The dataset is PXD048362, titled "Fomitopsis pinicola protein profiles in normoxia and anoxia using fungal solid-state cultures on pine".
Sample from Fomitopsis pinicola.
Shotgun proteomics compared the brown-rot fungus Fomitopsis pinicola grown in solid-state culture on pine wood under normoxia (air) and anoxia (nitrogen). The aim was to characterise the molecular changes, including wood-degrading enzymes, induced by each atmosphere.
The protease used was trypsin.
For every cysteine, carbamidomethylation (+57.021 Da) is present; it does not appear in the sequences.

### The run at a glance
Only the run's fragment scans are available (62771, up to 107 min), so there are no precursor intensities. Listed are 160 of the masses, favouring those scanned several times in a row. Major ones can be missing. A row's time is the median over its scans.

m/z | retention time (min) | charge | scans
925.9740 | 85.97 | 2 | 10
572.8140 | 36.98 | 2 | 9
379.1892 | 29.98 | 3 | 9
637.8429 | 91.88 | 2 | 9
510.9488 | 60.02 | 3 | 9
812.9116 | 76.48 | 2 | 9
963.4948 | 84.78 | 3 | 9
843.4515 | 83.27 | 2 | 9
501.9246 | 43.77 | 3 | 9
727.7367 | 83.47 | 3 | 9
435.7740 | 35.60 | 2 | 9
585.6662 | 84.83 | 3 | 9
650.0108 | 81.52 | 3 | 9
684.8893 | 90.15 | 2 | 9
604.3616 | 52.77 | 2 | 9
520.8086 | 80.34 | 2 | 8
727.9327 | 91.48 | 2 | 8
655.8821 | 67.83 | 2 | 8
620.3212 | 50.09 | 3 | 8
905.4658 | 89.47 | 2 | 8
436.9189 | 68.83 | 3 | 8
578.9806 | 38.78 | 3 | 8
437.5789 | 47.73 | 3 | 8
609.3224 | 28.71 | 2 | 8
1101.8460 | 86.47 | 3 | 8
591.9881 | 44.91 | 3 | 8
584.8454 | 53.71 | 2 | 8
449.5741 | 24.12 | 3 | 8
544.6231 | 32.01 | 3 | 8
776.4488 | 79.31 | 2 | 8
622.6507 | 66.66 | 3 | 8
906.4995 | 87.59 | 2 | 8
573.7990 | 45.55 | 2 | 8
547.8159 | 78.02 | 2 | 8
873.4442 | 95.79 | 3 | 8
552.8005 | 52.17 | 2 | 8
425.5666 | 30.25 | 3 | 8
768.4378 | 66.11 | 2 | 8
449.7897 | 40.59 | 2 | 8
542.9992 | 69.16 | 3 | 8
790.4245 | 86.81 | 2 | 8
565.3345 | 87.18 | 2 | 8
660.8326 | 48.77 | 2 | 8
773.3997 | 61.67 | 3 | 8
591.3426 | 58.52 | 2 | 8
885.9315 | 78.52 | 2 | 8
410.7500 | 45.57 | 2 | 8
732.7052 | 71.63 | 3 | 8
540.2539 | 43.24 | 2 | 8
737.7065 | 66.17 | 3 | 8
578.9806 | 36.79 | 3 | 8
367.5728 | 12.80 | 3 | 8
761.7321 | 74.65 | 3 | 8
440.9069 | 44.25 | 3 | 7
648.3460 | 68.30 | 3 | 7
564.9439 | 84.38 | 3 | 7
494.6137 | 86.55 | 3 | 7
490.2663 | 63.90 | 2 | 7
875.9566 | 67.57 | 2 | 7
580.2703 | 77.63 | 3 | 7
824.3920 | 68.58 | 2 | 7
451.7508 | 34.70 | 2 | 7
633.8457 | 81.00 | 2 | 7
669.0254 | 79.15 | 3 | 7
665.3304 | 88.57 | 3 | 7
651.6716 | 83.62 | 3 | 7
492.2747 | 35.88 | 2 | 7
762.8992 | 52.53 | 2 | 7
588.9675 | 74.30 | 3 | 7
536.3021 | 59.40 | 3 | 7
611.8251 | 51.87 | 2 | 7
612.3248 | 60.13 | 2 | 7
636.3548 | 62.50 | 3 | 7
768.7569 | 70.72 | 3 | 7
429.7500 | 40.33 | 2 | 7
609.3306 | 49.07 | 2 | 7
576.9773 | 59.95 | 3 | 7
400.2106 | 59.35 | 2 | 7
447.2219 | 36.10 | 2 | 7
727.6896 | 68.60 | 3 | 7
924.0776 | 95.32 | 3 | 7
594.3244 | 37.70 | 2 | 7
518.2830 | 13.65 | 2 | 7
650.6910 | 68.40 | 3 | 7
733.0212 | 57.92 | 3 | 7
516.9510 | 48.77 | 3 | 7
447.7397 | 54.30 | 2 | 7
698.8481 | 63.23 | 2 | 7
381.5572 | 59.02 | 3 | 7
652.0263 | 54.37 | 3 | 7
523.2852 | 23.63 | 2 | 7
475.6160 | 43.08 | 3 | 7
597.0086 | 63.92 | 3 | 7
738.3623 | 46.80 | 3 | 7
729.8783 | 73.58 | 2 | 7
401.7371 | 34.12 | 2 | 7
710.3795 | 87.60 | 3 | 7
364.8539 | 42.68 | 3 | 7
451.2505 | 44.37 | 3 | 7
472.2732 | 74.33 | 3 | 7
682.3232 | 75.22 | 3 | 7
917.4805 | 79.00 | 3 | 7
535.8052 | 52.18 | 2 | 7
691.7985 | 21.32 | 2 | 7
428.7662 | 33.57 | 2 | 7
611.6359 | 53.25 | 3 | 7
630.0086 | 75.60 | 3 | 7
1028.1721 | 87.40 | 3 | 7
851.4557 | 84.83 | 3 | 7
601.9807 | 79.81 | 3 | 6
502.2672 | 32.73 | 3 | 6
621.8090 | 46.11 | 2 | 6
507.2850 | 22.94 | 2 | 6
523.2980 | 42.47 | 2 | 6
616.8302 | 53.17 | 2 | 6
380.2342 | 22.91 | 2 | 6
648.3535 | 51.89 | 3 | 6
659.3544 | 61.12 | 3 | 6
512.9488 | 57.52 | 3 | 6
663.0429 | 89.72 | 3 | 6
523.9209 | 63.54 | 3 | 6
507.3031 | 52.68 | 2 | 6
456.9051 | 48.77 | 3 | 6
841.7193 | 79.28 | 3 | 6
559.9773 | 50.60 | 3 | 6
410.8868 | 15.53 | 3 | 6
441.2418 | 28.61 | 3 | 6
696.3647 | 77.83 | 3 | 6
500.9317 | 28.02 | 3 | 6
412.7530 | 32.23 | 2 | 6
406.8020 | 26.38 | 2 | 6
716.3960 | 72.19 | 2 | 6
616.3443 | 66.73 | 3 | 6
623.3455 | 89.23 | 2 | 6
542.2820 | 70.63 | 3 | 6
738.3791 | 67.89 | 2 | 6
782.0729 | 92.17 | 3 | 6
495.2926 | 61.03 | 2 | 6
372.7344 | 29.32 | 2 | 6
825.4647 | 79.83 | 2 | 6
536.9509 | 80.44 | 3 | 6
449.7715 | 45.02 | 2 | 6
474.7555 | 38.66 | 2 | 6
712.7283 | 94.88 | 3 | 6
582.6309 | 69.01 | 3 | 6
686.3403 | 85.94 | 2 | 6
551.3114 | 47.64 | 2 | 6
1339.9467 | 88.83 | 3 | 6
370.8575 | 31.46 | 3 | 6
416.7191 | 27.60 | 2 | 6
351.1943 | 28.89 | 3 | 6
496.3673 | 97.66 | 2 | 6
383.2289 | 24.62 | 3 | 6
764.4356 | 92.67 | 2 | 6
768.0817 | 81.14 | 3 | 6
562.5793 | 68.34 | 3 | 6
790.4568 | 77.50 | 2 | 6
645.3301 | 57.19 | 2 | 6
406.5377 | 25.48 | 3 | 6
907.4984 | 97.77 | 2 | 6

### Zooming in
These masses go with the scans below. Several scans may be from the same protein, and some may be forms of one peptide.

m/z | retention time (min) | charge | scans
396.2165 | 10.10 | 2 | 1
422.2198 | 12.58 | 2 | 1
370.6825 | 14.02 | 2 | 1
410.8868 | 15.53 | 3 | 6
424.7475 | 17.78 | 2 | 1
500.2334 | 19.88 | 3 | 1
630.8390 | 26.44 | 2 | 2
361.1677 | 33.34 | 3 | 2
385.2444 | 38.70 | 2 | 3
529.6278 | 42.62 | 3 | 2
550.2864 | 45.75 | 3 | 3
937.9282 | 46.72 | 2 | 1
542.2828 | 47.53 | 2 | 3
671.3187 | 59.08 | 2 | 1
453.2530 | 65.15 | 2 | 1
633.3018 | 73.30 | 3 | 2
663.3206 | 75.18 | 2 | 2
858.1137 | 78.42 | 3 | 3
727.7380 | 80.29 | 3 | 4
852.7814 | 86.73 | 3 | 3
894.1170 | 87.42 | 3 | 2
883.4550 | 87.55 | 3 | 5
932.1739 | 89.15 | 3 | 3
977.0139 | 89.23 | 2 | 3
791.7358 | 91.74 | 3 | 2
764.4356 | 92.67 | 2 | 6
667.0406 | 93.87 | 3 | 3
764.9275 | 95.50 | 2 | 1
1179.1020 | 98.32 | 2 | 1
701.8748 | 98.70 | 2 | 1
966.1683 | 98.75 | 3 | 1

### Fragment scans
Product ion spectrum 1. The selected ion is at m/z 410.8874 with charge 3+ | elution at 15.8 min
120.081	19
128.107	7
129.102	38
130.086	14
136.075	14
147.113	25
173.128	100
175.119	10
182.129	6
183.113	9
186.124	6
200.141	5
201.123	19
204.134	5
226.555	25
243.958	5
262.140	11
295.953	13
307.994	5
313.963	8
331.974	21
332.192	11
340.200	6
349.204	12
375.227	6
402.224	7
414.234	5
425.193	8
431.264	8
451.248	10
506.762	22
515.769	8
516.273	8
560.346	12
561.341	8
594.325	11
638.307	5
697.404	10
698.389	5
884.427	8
Candidate: TVEGFHGKLDK
Conf.: 99%
From: Glutamate decarboxylase (FOMPIDRAFT_1056929, S8ESI2, Fomitopsis schrenkii)
Annotation:
| m/z | ion |
|---|---|
| 147.113 | y1 |
| 262.140 | y2 |
| 375.227 | y3 |
| 560.346 | y5 |
| 697.404 | y6 |
| 349.204 | y6++ |
| 451.248 | y8++ |
| 515.769 | y9++ |
| 201.123 | b2 |
| 129.102 | y1-H2O |
| 130.086 | y1-NH3 |
| 340.200 | y6-H2O++ |
| 506.762 | y9-H2O++ |
| 183.113 | b2-H2O |
| 173.128 | a2 |
| 186.124 | int. GK |
| 414.234 | int. GKLD |
| 120.081 | F immonium |
| 516.273 | y9++ isotope |

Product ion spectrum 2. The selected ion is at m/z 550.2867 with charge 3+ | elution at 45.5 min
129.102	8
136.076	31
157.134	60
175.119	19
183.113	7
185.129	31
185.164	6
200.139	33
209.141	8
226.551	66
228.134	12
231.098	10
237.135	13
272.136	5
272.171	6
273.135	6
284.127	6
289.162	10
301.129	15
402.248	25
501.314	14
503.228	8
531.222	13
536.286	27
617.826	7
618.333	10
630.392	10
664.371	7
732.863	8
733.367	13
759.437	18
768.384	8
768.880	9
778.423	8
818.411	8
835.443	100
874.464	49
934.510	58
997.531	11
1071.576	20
Candidate: LATEYHVGNYVINR
Conf.: 99%
From: phosphatidylserine decarboxylase (FOMPIDRAFT_140862, S8F1Y4, Fomitopsis schrenkii)
Annotation:
| m/z | ion |
|---|---|
| 175.119 | y1 |
| 289.162 | y2 |
| 402.248 | y3 |
| 501.314 | y4 |
| 664.371 | y5 |
| 778.423 | y6 |
| 835.443 | y7 |
| 934.510 | y8 |
| 1071.576 | y9 |
| 536.286 | y9++ |
| 617.826 | y10++ |
| 732.863 | y12++ |
| 768.384 | y13++ |
| 185.129 | b2 |
| 272.136 | y2-NH3 |
| 818.411 | y7-NH3 |
| 157.134 | a2 |
| 200.139 | int. IN-CO |
| 209.141 | int. HV-CO |
| 228.134 | int. IN |
| 231.098 | int. TE |
| 237.135 | int. HV |
| 273.135 | int. YH-CO |
| 301.129 | int. YH |
| 531.222 | int. TEYH |
| 136.076 | Y immonium |
| 618.333 | y10++ isotope |
| 733.367 | y12++ isotope |
| 768.880 | y13++ isotope |

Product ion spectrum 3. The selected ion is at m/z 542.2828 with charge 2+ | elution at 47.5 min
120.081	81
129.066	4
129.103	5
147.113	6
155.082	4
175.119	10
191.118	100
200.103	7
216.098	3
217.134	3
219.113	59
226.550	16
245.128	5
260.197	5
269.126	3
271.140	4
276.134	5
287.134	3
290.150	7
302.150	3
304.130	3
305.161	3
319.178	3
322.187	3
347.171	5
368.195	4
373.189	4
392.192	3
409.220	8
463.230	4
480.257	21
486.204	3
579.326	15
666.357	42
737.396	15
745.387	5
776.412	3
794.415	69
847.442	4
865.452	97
Candidate: AFAGASVASFR
Conf.: 99%
From: phosphatidylserine decarboxylase (FOMPIDRAFT_140862, S8F1Y4, Fomitopsis schrenkii)
Annotation:
| m/z | ion |
|---|---|
| 175.119 | y1 |
| 322.187 | y2 |
| 409.220 | y3 |
| 480.257 | y4 |
| 579.326 | y5 |
| 666.357 | y6 |
| 737.396 | y7 |
| 794.415 | y8 |
| 865.452 | y9 |
| 219.113 | b2 |
| 290.150 | b3 |
| 347.171 | b4 |
| 305.161 | y2-NH3 |
| 392.192 | y3-NH3 |
| 463.230 | y4-NH3 |
| 776.412 | y8-H2O |
| 847.442 | y9-H2O |
| 191.118 | a2 |
| 319.178 | a4 |
| 129.066 | int. AG |
| 200.103 | int. AGA |
| 216.098 | int. GAS |
| 276.134 | int. FAG |
| 287.134 | int. AGAS |
| 120.081 | F immonium |

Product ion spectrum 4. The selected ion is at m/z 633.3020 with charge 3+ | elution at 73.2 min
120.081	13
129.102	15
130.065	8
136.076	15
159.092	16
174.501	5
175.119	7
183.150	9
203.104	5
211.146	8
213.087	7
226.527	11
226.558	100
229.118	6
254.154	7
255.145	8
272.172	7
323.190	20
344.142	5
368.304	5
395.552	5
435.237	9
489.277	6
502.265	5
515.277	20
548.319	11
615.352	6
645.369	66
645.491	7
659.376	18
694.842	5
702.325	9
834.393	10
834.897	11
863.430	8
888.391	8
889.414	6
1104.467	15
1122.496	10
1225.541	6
Candidate: ETGQ[+0.9840]RFWESMPIYPR
Conf.: 90%
From: phosphatidylserine decarboxylase (FOMPIDRAFT_140862, S8F1Y4, Fomitopsis schrenkii)
Annotation:
| m/z | ion |
|---|---|
| 175.119 | y1 |
| 272.172 | y2 |
| 435.237 | y3 |
| 548.319 | y4 |
| 645.369 | y5 |
| 323.190 | y5++ |
| 863.430 | y7 |
| 834.393 | y13++ |
| 1122.496 | b9 |
| 255.145 | y2-NH3 |
| 213.087 | b2-H2O |
| 702.325 | b6-H2O |
| 888.391 | b7-H2O |
| 1104.467 | b9-H2O |
| 203.104 | a2 |
| 183.150 | int. PI-CO |
| 211.146 | int. PI |
| 120.081 | F immonium |
| 136.076 | Y immonium |
| 159.092 | W immonium |
| 834.897 | y13++ isotope |

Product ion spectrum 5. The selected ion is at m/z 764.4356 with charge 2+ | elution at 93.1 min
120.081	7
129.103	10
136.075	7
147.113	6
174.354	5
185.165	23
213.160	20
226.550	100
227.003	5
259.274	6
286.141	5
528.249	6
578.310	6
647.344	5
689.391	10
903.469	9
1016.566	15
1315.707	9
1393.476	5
Candidate: LVADIIDVTEQLAK
Conf.: 90%
From: Glutamate decarboxylase (FOMPIDRAFT_1056929, S8ESI2, Fomitopsis schrenkii)
Annotation:
| m/z | ion |
|---|---|
| 147.113 | y1 |
| 689.391 | y6 |
| 903.469 | y8 |
| 1016.566 | y9 |
| 1315.707 | y12 |
| 213.160 | b2 |
| 129.103 | y1-H2O |
| 185.165 | a2 |
| 286.141 | int. VAD |

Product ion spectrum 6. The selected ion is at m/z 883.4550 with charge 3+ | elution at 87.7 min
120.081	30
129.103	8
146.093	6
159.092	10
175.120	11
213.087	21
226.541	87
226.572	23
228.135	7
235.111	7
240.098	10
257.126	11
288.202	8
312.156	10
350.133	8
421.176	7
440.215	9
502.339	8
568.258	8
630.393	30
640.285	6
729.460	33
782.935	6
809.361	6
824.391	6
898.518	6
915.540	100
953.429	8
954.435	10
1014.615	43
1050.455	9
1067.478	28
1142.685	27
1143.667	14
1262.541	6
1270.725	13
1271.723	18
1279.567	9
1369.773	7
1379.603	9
Candidate: FSDAFKQENPDVQQVWVQTLLR
Conf.: 99%
From: Glutamate decarboxylase (FOMPIDRAFT_1056929, S8ESI2, Fomitopsis schrenkii)
Annotation:
| m/z | ion |
|---|---|
| 175.120 | y1 |
| 288.202 | y2 |
| 502.339 | y4 |
| 630.393 | y5 |
| 729.460 | y6 |
| 915.540 | y7 |
| 1014.615 | y8 |
| 1142.685 | y9 |
| 1270.725 | y10 |
| 1369.773 | y11 |
| 235.111 | b2 |
| 350.133 | b3 |
| 421.176 | b4 |
| 824.391 | b7 |
| 953.429 | b8 |
| 1067.478 | b9 |
| 1279.567 | b11 |
| 640.285 | b11++ |
| 898.518 | y7-NH3 |
| 782.935 | y13-NH3++ |
| 1050.455 | b9-NH3 |
| 1262.541 | b11-NH3 |
| 809.361 | b14-NH3++ |
| 213.087 | int. PD |
| 228.135 | int. VQ |
| 257.126 | int. QQ |
| 312.156 | int. PDV |
| 440.215 | int. PDVQ |
| 120.081 | F immonium |
| 159.092 | W immonium |
| 954.435 | b8 isotope |
| 1271.723 | y10 isotope |

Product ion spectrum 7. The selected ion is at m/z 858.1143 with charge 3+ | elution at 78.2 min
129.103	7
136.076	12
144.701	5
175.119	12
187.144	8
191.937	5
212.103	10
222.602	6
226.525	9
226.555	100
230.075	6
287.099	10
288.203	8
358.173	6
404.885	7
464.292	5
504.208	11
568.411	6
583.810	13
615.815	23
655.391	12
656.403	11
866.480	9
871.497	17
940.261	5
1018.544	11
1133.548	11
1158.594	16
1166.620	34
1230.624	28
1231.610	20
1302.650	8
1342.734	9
Candidate: AKGWIVPNYELAPDM[+15.9949]QDVQILR
Conf.: 90%
From: Glutamate decarboxylase (FOMPIDRAFT_1056929, S8ESI2, Fomitopsis schrenkii)
Annotation:
| m/z | ion |
|---|---|
| 175.119 | y1 |
| 288.203 | y2 |
| 871.497 | y7 |
| 1018.544 | y8 |
| 1133.548 | y9 |
| 1230.624 | y10 |
| 615.815 | y10++ |
| 655.391 | b6 |
| 866.480 | b8 |
| 1158.594 | b10 |
| 1342.734 | b12 |
| 1166.620 | y10-CH4SO |
| 583.810 | y10-CH4SO++ |
| 504.208 | int. PNYE |
| 136.076 | Y immonium |

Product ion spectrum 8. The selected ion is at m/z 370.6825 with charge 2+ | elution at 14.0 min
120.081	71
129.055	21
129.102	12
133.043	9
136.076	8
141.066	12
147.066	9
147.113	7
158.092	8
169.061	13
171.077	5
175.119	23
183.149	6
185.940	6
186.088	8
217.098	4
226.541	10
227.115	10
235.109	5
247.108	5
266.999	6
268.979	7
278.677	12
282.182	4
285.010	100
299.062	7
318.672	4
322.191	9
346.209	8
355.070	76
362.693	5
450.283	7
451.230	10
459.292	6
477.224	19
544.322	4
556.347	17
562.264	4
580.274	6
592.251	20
Candidate: unknown

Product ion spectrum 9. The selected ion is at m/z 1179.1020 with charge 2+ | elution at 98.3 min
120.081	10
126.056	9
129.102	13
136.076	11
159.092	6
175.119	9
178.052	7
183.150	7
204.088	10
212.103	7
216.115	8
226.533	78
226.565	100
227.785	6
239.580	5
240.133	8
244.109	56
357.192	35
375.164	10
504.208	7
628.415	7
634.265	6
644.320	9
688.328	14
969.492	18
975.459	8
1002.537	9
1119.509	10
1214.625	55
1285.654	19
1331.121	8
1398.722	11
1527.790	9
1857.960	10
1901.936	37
Candidate: GWIVPNYELAPDMQDVQILR
Conf.: 99%
From: Glutamate decarboxylase (FOMPIDRAFT_1056929, S8ESI2, Fomitopsis schrenkii)
Annotation:
| m/z | ion |
|---|---|
| 175.119 | y1 |
| 628.415 | y5 |
| 1002.537 | y8 |
| 1214.625 | y10 |
| 1285.654 | y11 |
| 1398.722 | y12 |
| 1527.790 | y13 |
| 1901.936 | y16 |
| 244.109 | b2 |
| 357.192 | b3 |
| 216.115 | a2 |
| 212.103 | int. PN |
| 375.164 | int. PNY |
| 504.208 | int. PNYE |
| 688.328 | int. PNYELA |
| 136.076 | Y immonium |
| 159.092 | W immonium |

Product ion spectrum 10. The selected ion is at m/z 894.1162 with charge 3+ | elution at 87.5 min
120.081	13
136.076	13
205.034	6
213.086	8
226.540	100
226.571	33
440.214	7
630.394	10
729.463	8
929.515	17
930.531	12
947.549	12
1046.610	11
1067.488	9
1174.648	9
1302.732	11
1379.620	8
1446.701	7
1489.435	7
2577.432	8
Candidate: FSDAFKQENPDVQQVW[+31.9898]VQTLLR
Conf.: 40%
Not ruled out: something else, 60%
From: Glutamate decarboxylase (FOMPIDRAFT_1056929, S8ESI2, Fomitopsis schrenkii), if the peptide is right
Annotation:
| m/z | ion |
|---|---|
| 630.394 | y5 |
| 729.463 | y6 |
| 947.549 | y7 |
| 1046.610 | y8 |
| 1174.648 | y9 |
| 1302.732 | y10 |
| 1067.488 | b9 |
| 929.515 | y7-H2O |
| 120.081 | F immonium |

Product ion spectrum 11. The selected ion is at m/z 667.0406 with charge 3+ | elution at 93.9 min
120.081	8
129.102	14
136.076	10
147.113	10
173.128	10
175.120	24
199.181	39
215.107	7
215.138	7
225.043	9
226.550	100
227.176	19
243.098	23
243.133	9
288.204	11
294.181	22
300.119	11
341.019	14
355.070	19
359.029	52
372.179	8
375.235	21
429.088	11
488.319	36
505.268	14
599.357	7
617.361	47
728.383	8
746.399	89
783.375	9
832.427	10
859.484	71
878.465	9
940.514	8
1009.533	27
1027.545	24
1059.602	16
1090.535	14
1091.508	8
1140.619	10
Candidate: LLQNKDVESILEELSIR
Conf.: 99%
From: phosphatidylserine decarboxylase (FOMPIDRAFT_140862, S8F1Y4, Fomitopsis schrenkii)
Annotation:
| m/z | ion |
|---|---|
| 175.120 | y1 |
| 288.204 | y2 |
| 375.235 | y3 |
| 488.319 | y4 |
| 617.361 | y5 |
| 746.399 | y6 |
| 859.484 | y7 |
| 1059.602 | y9 |
| 227.176 | b2 |
| 940.514 | b8 |
| 1027.545 | b9 |
| 1140.619 | b10 |
| 599.357 | y5-H2O |
| 728.383 | y6-H2O |
| 878.465 | y15-NH3++ |
| 1009.533 | b9-H2O |
| 505.268 | b9-H2O++ |
| 199.181 | a2 |
| 215.138 | int. LE-CO |
| 243.133 | int. LE |
| 372.179 | int. LEE |

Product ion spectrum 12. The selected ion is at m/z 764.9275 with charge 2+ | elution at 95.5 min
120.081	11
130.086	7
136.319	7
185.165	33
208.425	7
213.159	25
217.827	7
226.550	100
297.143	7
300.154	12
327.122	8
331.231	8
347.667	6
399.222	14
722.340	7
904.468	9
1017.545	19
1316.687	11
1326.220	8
Relative to scan 5, the neutral mass is about 0.98 Da heavier. Shared peaks include that scan's b2. Moved by the same mass: that scan's y8 to 904.468, y9 to 1017.545, y12 to 1316.687.
Candidate: LVADIIDVTEQ[+0.9840]LAK
Conf.: 85%
Not ruled out: something else, 15%
From: Glutamate decarboxylase (FOMPIDRAFT_1056929, S8ESI2, Fomitopsis schrenkii)
Annotation:
| m/z | ion |
|---|---|
| 331.231 | y3 |
| 904.468 | y8 |
| 1017.545 | y9 |
| 1316.687 | y12 |
| 213.159 | b2 |
| 399.222 | b4 |
| 130.086 | y1-NH3 |
| 185.165 | a2 |
| 300.154 | int. ADI |

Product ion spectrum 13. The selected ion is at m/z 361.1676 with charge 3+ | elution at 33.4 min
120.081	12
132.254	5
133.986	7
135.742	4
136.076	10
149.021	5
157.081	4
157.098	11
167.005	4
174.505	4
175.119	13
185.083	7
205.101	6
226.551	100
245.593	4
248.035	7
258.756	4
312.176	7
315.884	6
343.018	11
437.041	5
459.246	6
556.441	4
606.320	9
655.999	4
Candidate: TMNEFFHR
Conf.: 98%
From: phosphatidylserine decarboxylase (FOMPIDRAFT_140862, S8F1Y4, Fomitopsis schrenkii)
Annotation:
| m/z | ion |
|---|---|
| 175.119 | y1 |
| 312.176 | y2 |
| 459.246 | y3 |
| 606.320 | y4 |
| 205.101 | a2 |
| 120.081 | F immonium |

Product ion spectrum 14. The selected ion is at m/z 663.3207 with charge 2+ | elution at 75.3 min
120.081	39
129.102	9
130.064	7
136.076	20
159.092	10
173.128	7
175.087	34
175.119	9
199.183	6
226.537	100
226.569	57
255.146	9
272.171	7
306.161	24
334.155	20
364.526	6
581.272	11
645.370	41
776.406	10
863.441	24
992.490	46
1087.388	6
Against scan 4, this peptide measures about 572.26 Da lighter. The peaks in common include that scan's y1, y2, y5 and y7.
Candidate: FWESMPIYPR
Conf.: 99%
From: phosphatidylserine decarboxylase (FOMPIDRAFT_140862, S8F1Y4, Fomitopsis schrenkii)
Annotation:
| m/z | ion |
|---|---|
| 175.119 | y1 |
| 272.171 | y2 |
| 645.370 | y5 |
| 776.406 | y6 |
| 863.441 | y7 |
| 992.490 | y8 |
| 334.155 | b2 |
| 255.146 | y2-NH3 |
| 581.272 | y9-NH3++ |
| 306.161 | a2 |
| 120.081 | F immonium |
| 136.076 | Y immonium |
| 159.092 | W immonium |

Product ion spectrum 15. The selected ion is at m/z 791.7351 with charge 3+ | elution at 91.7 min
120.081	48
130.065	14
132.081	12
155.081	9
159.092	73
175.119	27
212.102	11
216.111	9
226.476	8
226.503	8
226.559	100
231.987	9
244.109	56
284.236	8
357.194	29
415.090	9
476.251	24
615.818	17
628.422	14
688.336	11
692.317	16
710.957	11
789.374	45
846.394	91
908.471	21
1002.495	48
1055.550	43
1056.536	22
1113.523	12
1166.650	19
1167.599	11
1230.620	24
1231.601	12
Against scan 9, this peptide measures about 15.99 Da heavier. Recurring here: that scan's b2, b3, y1 and y5. Shifted by that mass: that scan's y10 to 1230.620.
Candidate: GWIVPNYELAPDM[+15.9949]QDVQILR
Conf.: 90%
From: Glutamate decarboxylase (FOMPIDRAFT_1056929, S8ESI2, Fomitopsis schrenkii)
Annotation:
| m/z | ion |
|---|---|
| 175.119 | y1 |
| 628.422 | y5 |
| 1230.620 | y10 |
| 615.818 | y10++ |
| 244.109 | b2 |
| 357.194 | b3 |
| 1056.536 | y18-H2O++ |
| 216.111 | a2 |
| 688.336 | int. PNYELA |
| 159.092 | W immonium |
Likely co-fragmented peptide: GAPHLFGDLFWEGVGPTDVSDR (3+, m/z 791.38): y4 476.251, y7 789.374, y8 846.394, b9 908.471, y10 1002.495

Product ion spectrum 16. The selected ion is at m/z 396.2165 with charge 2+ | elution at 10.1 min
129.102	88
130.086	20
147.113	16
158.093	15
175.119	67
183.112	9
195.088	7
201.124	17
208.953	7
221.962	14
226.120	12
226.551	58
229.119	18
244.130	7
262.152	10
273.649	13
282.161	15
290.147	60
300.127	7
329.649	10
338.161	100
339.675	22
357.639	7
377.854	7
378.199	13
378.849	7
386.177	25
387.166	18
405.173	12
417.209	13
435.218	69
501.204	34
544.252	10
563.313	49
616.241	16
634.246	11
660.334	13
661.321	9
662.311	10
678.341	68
Candidate: LDKGSGSK
Conf.: 99%
From: Glutamate decarboxylase (FOMPIDRAFT_1056929, S8ESI2, Fomitopsis schrenkii)
Annotation:
| m/z | ion |
|---|---|
| 147.113 | y1 |
| 378.199 | y4 |
| 435.218 | y5 |
| 563.313 | y6 |
| 282.161 | y6++ |
| 678.341 | y7 |
| 339.675 | y7++ |
| 229.119 | b2 |
| 129.102 | y1-H2O |
| 130.086 | y1-NH3 |
| 417.209 | y5-H2O |
| 273.649 | y6-NH3++ |
| 660.334 | y7-H2O |
| 661.321 | y7-NH3 |
| 201.124 | a2 |

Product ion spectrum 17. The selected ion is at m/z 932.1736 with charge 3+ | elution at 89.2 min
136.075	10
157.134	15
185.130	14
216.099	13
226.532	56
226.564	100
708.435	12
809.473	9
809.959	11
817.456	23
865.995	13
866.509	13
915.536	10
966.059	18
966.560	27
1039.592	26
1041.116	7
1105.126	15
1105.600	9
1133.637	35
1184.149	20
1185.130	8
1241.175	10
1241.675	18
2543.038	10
Candidate: ALENTGMFTVLSDIHRPVAGLLNVAR
Conf.: 90%
From: Glutamate decarboxylase (FOMPIDRAFT_1056929, S8ESI2, Fomitopsis schrenkii)
Annotation:
| m/z | ion |
|---|---|
| 708.435 | y13++ |
| 809.473 | y15++ |
| 865.995 | y16++ |
| 915.536 | y17++ |
| 966.059 | y18++ |
| 1039.592 | y19++ |
| 1105.126 | y20++ |
| 1133.637 | y21++ |
| 1184.149 | y22++ |
| 1241.175 | y23++ |
| 185.130 | b2 |
| 157.134 | a2 |
| 966.560 | y18++ isotope |
| 1241.675 | y23++ isotope |

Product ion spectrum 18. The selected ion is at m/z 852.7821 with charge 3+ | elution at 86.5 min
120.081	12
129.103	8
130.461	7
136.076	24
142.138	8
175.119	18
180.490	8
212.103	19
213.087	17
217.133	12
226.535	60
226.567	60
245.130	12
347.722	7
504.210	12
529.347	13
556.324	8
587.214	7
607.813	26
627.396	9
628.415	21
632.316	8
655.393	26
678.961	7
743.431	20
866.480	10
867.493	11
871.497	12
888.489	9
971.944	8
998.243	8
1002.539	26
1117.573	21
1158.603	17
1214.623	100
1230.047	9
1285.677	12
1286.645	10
Compared with scan 7, this peptide measures about 16.00 Da lighter. Recurring here: scan 7's b6, b8, b10, y1 and y7. Shifted by that mass, divided by the ion's charge: that scan's y8 to 1002.539, y9 to 1117.573, y10 to 1214.623, y10++ to 607.813.
Candidate: AKGWIVPNYELAPDMQDVQILR
Conf.: 99%
From: Glutamate decarboxylase (FOMPIDRAFT_1056929, S8ESI2, Fomitopsis schrenkii)
Annotation:
| m/z | ion |
|---|---|
| 175.119 | y1 |
| 529.347 | y4 |
| 628.415 | y5 |
| 871.497 | y7 |
| 1002.539 | y8 |
| 1117.573 | y9 |
| 1214.623 | y10 |
| 607.813 | y10++ |
| 556.324 | b5 |
| 655.393 | b6 |
| 866.480 | b8 |
| 1158.603 | b10 |
| 627.396 | a6 |
| 212.103 | int. PN |
| 213.087 | int. PD |
| 504.210 | int. PNYE |
| 587.214 | int. PDMQD |
| 136.076 | Y immonium |

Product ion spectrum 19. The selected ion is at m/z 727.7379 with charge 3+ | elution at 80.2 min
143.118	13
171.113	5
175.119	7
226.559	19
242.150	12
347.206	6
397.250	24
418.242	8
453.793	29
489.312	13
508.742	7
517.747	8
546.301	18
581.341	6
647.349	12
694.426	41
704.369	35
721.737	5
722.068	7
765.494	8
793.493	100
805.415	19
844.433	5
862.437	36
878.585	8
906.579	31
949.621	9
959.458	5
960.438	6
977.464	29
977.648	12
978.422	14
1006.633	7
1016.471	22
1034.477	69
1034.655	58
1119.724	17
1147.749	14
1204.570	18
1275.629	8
Candidate: unassigned

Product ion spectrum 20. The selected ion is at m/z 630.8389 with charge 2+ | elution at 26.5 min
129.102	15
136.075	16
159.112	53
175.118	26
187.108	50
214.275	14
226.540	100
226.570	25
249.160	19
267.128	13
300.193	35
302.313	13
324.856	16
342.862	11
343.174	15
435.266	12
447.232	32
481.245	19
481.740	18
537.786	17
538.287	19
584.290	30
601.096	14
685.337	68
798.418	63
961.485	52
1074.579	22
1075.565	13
Candidate: SVLYLTHGASGR
Conf.: 99%
From: phosphatidylserine decarboxylase (FOMPIDRAFT_140862, S8F1Y4, Fomitopsis schrenkii)
Annotation:
| m/z | ion |
|---|---|
| 175.118 | y1 |
| 447.232 | y5 |
| 584.290 | y6 |
| 685.337 | y7 |
| 343.174 | y7++ |
| 798.418 | y8 |
| 961.485 | y9 |
| 481.245 | y9++ |
| 1074.579 | y10 |
| 537.786 | y10++ |
| 187.108 | b2 |
| 300.193 | b3 |
| 159.112 | a2 |
| 136.075 | Y immonium |
| 538.287 | y10++ isotope |

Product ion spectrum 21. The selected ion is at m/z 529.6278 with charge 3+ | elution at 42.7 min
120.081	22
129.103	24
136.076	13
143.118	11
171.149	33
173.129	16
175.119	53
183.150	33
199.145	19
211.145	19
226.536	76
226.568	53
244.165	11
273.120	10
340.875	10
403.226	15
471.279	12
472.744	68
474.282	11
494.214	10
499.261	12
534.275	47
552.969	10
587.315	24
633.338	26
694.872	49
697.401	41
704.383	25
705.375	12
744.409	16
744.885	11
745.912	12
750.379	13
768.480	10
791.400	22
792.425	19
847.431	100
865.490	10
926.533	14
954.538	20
Candidate: VVVRENVSAVMIDR
Conf.: 99%
From: Glutamate decarboxylase (FOMPIDRAFT_1056929, S8ESI2, Fomitopsis schrenkii)
Annotation:
| m/z | ion |
|---|---|
| 175.119 | y1 |
| 403.226 | y3 |
| 534.275 | y4 |
| 633.338 | y5 |
| 704.383 | y6 |
| 791.400 | y7 |
| 694.872 | y12++ |
| 744.409 | y13++ |
| 199.145 | b2 |
| 697.401 | b6 |
| 954.538 | b9 |
| 273.120 | y2-NH3 |
| 865.490 | b8-H2O |
| 171.149 | a2 |
| 499.261 | int. VREN |

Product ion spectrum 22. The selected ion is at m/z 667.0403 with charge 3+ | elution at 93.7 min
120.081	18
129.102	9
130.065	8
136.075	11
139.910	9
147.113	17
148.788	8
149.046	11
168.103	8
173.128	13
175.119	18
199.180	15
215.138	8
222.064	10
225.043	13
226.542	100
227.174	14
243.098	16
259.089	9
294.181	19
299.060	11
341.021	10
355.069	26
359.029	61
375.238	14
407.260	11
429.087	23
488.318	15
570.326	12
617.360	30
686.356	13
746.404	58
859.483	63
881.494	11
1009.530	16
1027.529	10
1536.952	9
The same precursor as scan 11 and at about the same time. Recurring here: that scan's b2, b9, y1, y3, y4, y5, y6 and y7.
Candidate: LLQNKDVESILEELSIR
Conf.: 99%
From: phosphatidylserine decarboxylase (FOMPIDRAFT_140862, S8F1Y4, Fomitopsis schrenkii)
Annotation:
| m/z | ion |
|---|---|
| 175.119 | y1 |
| 375.238 | y3 |
| 488.318 | y4 |
| 617.360 | y5 |
| 746.404 | y6 |
| 859.483 | y7 |
| 227.174 | b2 |
| 1027.529 | b9 |
| 1009.530 | b9-H2O |
| 199.180 | a2 |

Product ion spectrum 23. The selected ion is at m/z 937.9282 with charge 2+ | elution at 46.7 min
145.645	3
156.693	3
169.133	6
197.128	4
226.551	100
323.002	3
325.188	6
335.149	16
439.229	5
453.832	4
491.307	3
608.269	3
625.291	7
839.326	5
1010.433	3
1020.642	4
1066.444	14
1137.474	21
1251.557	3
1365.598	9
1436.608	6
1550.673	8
Candidate: PVQNADIAGGICSAADCR
Conf.: 99%
From: phosphatidylserine decarboxylase (FOMPIDRAFT_140862, S8F1Y4, Fomitopsis schrenkii)
Annotation:
| m/z | ion |
|---|---|
| 335.149 | y2 |
| 839.326 | y7 |
| 1066.444 | y10 |
| 1137.474 | y11 |
| 1365.598 | y13 |
| 1436.608 | y14 |
| 1550.673 | y15 |
| 197.128 | b2 |
| 325.188 | b3 |
| 439.229 | b4 |
| 625.291 | b6 |
| 608.269 | b6-NH3 |
| 169.133 | a2 |

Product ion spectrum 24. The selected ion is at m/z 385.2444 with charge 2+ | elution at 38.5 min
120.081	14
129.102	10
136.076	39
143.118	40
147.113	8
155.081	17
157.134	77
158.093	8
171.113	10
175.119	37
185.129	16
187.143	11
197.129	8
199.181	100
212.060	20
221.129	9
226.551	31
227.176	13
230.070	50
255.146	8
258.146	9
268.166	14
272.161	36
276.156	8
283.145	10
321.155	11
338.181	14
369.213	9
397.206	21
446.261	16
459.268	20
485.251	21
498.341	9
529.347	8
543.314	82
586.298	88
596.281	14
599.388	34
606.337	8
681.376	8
Candidate: LIPGLEK
Conf.: 55%
Not ruled out: something else, 45%
From: phosphatidylserine decarboxylase (FOMPIDRAFT_140862, S8F1Y4, Fomitopsis schrenkii), if the peptide is right
Annotation:
| m/z | ion |
|---|---|
| 147.113 | y1 |
| 276.156 | y2 |
| 446.261 | y4 |
| 543.314 | y5 |
| 272.161 | y5++ |
| 227.176 | b2 |
| 129.102 | y1-H2O |
| 258.146 | y2-H2O |
| 199.181 | a2 |
| 268.166 | int. IPG |
| 397.206 | int. PGLE |

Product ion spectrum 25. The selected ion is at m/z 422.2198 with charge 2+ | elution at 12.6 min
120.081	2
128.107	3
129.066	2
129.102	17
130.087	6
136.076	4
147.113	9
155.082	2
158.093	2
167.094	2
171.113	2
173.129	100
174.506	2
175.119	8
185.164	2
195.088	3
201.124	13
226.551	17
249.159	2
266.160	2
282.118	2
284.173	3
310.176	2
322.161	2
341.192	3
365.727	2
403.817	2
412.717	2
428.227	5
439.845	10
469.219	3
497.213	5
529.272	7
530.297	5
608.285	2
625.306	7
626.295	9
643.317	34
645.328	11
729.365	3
Candidate: SINTSGHK
Conf.: 99%
From: Glutamate decarboxylase (FOMPIDRAFT_1056929, S8ESI2, Fomitopsis schrenkii)
Annotation:
| m/z | ion |
|---|---|
| 147.113 | y1 |
| 284.173 | y2 |
| 341.192 | y3 |
| 428.227 | y4 |
| 529.272 | y5 |
| 643.317 | y6 |
| 322.161 | y6++ |
| 201.124 | b2 |
| 129.102 | y1-H2O |
| 130.087 | y1-NH3 |
| 266.160 | y2-H2O |
| 625.306 | y6-H2O |
| 626.295 | y6-NH3 |
| 173.129 | a2 |
| 167.094 | int. GH-CO |
| 195.088 | int. GH |
| 282.118 | int. SGH |

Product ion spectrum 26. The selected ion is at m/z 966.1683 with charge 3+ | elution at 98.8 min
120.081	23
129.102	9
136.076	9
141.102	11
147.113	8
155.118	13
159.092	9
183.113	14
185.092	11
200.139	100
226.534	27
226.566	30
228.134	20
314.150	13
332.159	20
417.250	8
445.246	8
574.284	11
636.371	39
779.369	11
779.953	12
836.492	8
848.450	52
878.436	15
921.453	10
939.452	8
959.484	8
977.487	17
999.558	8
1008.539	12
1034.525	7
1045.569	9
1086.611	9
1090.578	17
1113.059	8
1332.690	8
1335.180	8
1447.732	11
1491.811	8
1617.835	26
Candidate: NIPSFIETYTIGLDELLEPDPTKYK
Conf.: 90%
From: phosphatidylserine decarboxylase (FOMPIDRAFT_140862, S8F1Y4, Fomitopsis schrenkii)
Annotation:
| m/z | ion |
|---|---|
| 147.113 | y1 |
| 636.371 | y5 |
| 848.450 | y7 |
| 977.487 | y8 |
| 1090.578 | y9 |
| 1447.732 | y12 |
| 1617.835 | y14 |
| 1113.059 | y19++ |
| 1335.180 | y23++ |
| 228.134 | b2 |
| 129.102 | y1-H2O |
| 959.484 | y8-H2O |
| 200.139 | a2 |
| 185.092 | int. PS |
| 314.150 | int. PSF-H2O |
| 332.159 | int. PSF |
| 445.246 | int. IPSF |
| 574.284 | int. PSFIE |
| 120.081 | F immonium |
| 136.076 | Y immonium |

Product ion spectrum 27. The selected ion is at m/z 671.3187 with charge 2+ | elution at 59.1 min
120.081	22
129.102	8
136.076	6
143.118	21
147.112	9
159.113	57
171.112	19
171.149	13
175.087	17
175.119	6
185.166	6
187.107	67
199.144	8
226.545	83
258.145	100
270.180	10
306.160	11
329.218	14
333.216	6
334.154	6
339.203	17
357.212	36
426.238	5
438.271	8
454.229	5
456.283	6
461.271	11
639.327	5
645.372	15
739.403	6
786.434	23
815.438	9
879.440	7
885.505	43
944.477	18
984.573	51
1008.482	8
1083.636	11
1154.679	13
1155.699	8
Relative to scan 14, the neutral mass is about 16.00 Da heavier. Recurring here: scan 14's b2, y1 and y5. Moved by the same mass: scan 14's y7 to 879.440, y8 to 1008.482.
Candidate: FWESM[+15.9949]PIYPR
Conf.: 90%
From: phosphatidylserine decarboxylase (FOMPIDRAFT_140862, S8F1Y4, Fomitopsis schrenkii)
Annotation:
| m/z | ion |
|---|---|
| 175.119 | y1 |
| 645.372 | y5 |
| 879.440 | y7 |
| 1008.482 | y8 |
| 334.154 | b2 |
| 815.438 | y7-CH4SO |
| 306.160 | a2 |
| 120.081 | F immonium |
| 136.076 | Y immonium |
Likely co-fragmented peptide: SVAVVVDPIQSVK (2+, m/z 670.89): y1 147.112, b2 187.107, b3 258.145, y3 333.216, b4 357.212, b5 456.283, y4 461.271, y7 786.434, y8 885.505, y9 984.573, y10 1083.636, y11 1154.679

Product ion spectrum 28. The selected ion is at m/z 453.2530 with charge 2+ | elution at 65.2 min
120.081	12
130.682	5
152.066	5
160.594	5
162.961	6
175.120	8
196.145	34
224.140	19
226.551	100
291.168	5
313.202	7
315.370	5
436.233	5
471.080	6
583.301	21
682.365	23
Candidate: unassigned

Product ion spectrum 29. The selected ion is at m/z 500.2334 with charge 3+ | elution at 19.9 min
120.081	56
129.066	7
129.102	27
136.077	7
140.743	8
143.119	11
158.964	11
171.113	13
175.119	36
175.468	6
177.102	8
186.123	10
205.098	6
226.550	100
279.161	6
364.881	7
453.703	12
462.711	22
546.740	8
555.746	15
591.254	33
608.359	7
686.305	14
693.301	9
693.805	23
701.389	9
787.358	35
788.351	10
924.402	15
Candidate: LGFAGEHTEMNHR
Conf.: 99%
From: Amine oxidase (DAEQUDRAFT_770669, A0A165KNZ2, Daedalea quercina)
Annotation:
| m/z | ion |
|---|---|
| 175.119 | y1 |
| 686.305 | y5 |
| 787.358 | y6 |
| 924.402 | y7 |
| 462.711 | y7++ |
| 555.746 | y9++ |
| 591.254 | y10++ |
| 693.301 | y12++ |
| 171.113 | b2 |
| 205.098 | y3-NH3++ |
| 453.703 | y7-H2O++ |
| 546.740 | y9-H2O++ |
| 143.119 | a2 |
| 129.066 | int. AG |
| 120.081 | F immonium |

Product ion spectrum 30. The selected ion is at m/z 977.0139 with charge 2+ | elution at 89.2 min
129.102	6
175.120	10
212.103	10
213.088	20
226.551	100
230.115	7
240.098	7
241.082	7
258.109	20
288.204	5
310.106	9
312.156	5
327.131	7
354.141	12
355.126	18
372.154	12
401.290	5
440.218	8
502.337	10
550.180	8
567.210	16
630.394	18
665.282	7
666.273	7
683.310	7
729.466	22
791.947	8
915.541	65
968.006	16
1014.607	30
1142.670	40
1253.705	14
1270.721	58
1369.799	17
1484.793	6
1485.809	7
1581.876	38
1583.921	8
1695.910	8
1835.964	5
Relative to scan 6, this peptide measures about 695.33 Da lighter. Recurring here: scan 6's y4, y5, y6, y7, y8, y9, y10 and y11. Moved by the same mass: scan 6's b9 to 372.154 (b3 here).
Candidate: QENPDVQQVWVQTLLR
Conf.: 99%
From: Glutamate decarboxylase (FOMPIDRAFT_1056929, S8ESI2, Fomitopsis schrenkii)
Annotation:
| m/z | ion |
|---|---|
| 175.120 | y1 |
| 288.204 | y2 |
| 401.290 | y3 |
| 502.337 | y4 |
| 630.394 | y5 |
| 729.466 | y6 |
| 915.541 | y7 |
| 1014.607 | y8 |
| 1142.670 | y9 |
| 1270.721 | y10 |
| 1369.799 | y11 |
| 1581.876 | y13 |
| 1695.910 | y14 |
| 258.109 | b2 |
| 372.154 | b3 |
| 683.310 | b6 |
| 1253.705 | y10-NH3 |
| 240.098 | b2-H2O |
| 241.082 | b2-NH3 |
| 354.141 | b3-H2O |
| 355.126 | b3-NH3 |
| 567.210 | b5-NH3 |
| 665.282 | b6-H2O |
| 666.273 | b6-NH3 |
| 230.115 | a2 |
| 968.006 | parent-H2O++ |
| 212.103 | int. NP |
| 213.088 | int. PD |
| 312.156 | int. PDV |
| 327.131 | int. NPD |
| 440.218 | int. PDVQ |

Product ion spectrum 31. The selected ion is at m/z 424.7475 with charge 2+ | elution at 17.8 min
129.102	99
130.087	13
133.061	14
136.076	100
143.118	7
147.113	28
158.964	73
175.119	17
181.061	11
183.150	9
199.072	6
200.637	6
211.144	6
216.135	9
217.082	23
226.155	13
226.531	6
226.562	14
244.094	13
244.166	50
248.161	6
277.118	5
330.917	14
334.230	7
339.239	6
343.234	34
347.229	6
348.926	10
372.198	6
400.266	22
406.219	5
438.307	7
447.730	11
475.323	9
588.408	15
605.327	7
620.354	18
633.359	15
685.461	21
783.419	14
Candidate: SKEFLPK
Conf.: 80%
Not ruled out: something else, 20%
From: Glutamate decarboxylase (FOMPIDRAFT_1056929, S8ESI2, Fomitopsis schrenkii), if the peptide is right
Annotation:
| m/z | ion |
|---|---|
| 147.113 | y1 |
| 244.166 | y2 |
| 633.359 | y5 |
| 216.135 | b2 |
| 605.327 | b5 |
| 129.102 | y1-H2O |
| 130.087 | y1-NH3 |
| 226.155 | y2-H2O |
| 339.239 | y3-H2O |

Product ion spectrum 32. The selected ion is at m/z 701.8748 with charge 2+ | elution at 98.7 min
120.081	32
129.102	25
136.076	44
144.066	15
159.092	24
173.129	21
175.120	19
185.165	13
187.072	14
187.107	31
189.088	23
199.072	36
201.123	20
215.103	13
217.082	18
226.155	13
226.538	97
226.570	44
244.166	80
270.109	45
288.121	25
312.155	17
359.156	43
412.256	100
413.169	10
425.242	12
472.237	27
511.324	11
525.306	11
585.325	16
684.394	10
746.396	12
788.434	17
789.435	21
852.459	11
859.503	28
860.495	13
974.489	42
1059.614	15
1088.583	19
Relative to scan 22, the neutral mass is about 596.36 Da lighter. Recurring here: scan 22's y1, y6 and y7.
Candidate: DVESILEELSIR
Conf.: 90%
From: phosphatidylserine decarboxylase (FOMPIDRAFT_140862, S8F1Y4, Fomitopsis schrenkii)
Annotation:
| m/z | ion |
|---|---|
| 175.120 | y1 |
| 746.396 | y6 |
| 859.503 | y7 |
| 1059.614 | y9 |
| 215.103 | b2 |
| 413.169 | b4-H2O |
| 187.107 | a2 |

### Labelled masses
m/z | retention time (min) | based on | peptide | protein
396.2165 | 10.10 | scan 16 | LDKGSGSK | Glutamate decarboxylase (S8ESI2)
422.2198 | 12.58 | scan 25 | SINTSGHK | Glutamate decarboxylase (S8ESI2)
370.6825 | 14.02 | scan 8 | not assigned | -
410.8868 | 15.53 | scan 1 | TVEGFHGKLDK | Glutamate decarboxylase (S8ESI2)
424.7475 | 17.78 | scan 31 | SKEFLPK (uncertain) | Glutamate decarboxylase (S8ESI2), if the peptide is right
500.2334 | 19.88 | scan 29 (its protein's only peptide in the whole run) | LGFAGEHTEMNHR | Amine oxidase (A0A165KNZ2) (rests on one peptide)
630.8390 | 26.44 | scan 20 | SVLYLTHGASGR | phosphatidylserine decarboxylase (S8F1Y4)
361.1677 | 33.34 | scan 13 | TMNEFFHR | phosphatidylserine decarboxylase (S8F1Y4)
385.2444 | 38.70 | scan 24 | LIPGLEK (uncertain) | phosphatidylserine decarboxylase (S8F1Y4), if the peptide is right
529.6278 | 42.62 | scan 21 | VVVRENVSAVMIDR | Glutamate decarboxylase (S8ESI2)
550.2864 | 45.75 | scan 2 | LATEYHVGNYVINR | phosphatidylserine decarboxylase (S8F1Y4)
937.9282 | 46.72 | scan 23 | PVQNADIAGGICSAADCR | phosphatidylserine decarboxylase (S8F1Y4)
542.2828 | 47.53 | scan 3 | AFAGASVASFR | phosphatidylserine decarboxylase (S8F1Y4)
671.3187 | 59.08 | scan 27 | FWESM[+15.9949]PIYPR | phosphatidylserine decarboxylase (S8F1Y4)
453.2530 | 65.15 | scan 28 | not assigned | -
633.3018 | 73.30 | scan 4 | ETGQ[+0.9840]RFWESMPIYPR | phosphatidylserine decarboxylase (S8F1Y4)
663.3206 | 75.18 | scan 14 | FWESMPIYPR | phosphatidylserine decarboxylase (S8F1Y4)
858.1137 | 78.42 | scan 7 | AKGWIVPNYELAPDM[+15.9949]QDVQILR | Glutamate decarboxylase (S8ESI2)
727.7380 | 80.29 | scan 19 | not assigned | -
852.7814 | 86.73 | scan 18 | AKGWIVPNYELAPDMQDVQILR | Glutamate decarboxylase (S8ESI2)
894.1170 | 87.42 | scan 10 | FSDAFKQENPDVQQVW[+31.9898]VQTLLR (only a guess) | Glutamate decarboxylase (S8ESI2), if the peptide is right
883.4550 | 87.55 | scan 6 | FSDAFKQENPDVQQVWVQTLLR | Glutamate decarboxylase (S8ESI2)
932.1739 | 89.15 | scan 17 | ALENTGMFTVLSDIHRPVAGLLNVAR | Glutamate decarboxylase (S8ESI2)
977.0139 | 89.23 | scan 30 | QENPDVQQVWVQTLLR | Glutamate decarboxylase (S8ESI2)
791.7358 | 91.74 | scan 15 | GWIVPNYELAPDM[+15.9949]QDVQILR | Glutamate decarboxylase (S8ESI2)
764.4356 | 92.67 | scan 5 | LVADIIDVTEQLAK | Glutamate decarboxylase (S8ESI2)
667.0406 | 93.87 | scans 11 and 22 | LLQNKDVESILEELSIR | phosphatidylserine decarboxylase (S8F1Y4)
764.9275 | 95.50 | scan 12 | LVADIIDVTEQ[+0.9840]LAK | Glutamate decarboxylase (S8ESI2)
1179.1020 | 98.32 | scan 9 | GWIVPNYELAPDMQDVQILR | Glutamate decarboxylase (S8ESI2)
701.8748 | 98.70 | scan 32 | DVESILEELSIR | phosphatidylserine decarboxylase (S8F1Y4)
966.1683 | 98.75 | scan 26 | NIPSFIETYTIGLDELLEPDPTKYK | phosphatidylserine decarboxylase (S8F1Y4)

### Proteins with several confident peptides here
- Scans 1, 5, 6, 7, 9, 12, 15, 16, 17, 18, 21, 25 and 30: 10 peptides of Glutamate decarboxylase (FOMPIDRAFT_1056929, S8ESI2, Fomitopsis schrenkii). These scans cover residues 290-297, 377-402, 424-495 and 511-526 of its 535 residues. Scans 10 and 31 may belong here too.
- Scans 2, 3, 4, 11, 13, 14, 20, 22, 23, 26, 27 and 32: 10 peptides of phosphatidylserine decarboxylase (FOMPIDRAFT_140862, S8F1Y4, Fomitopsis schrenkii). These scans cover residues 20-48, 63-79, 92-124, 132-149, 186-196 and 245-256 of its 344 residues. Scan 24 may belong here too.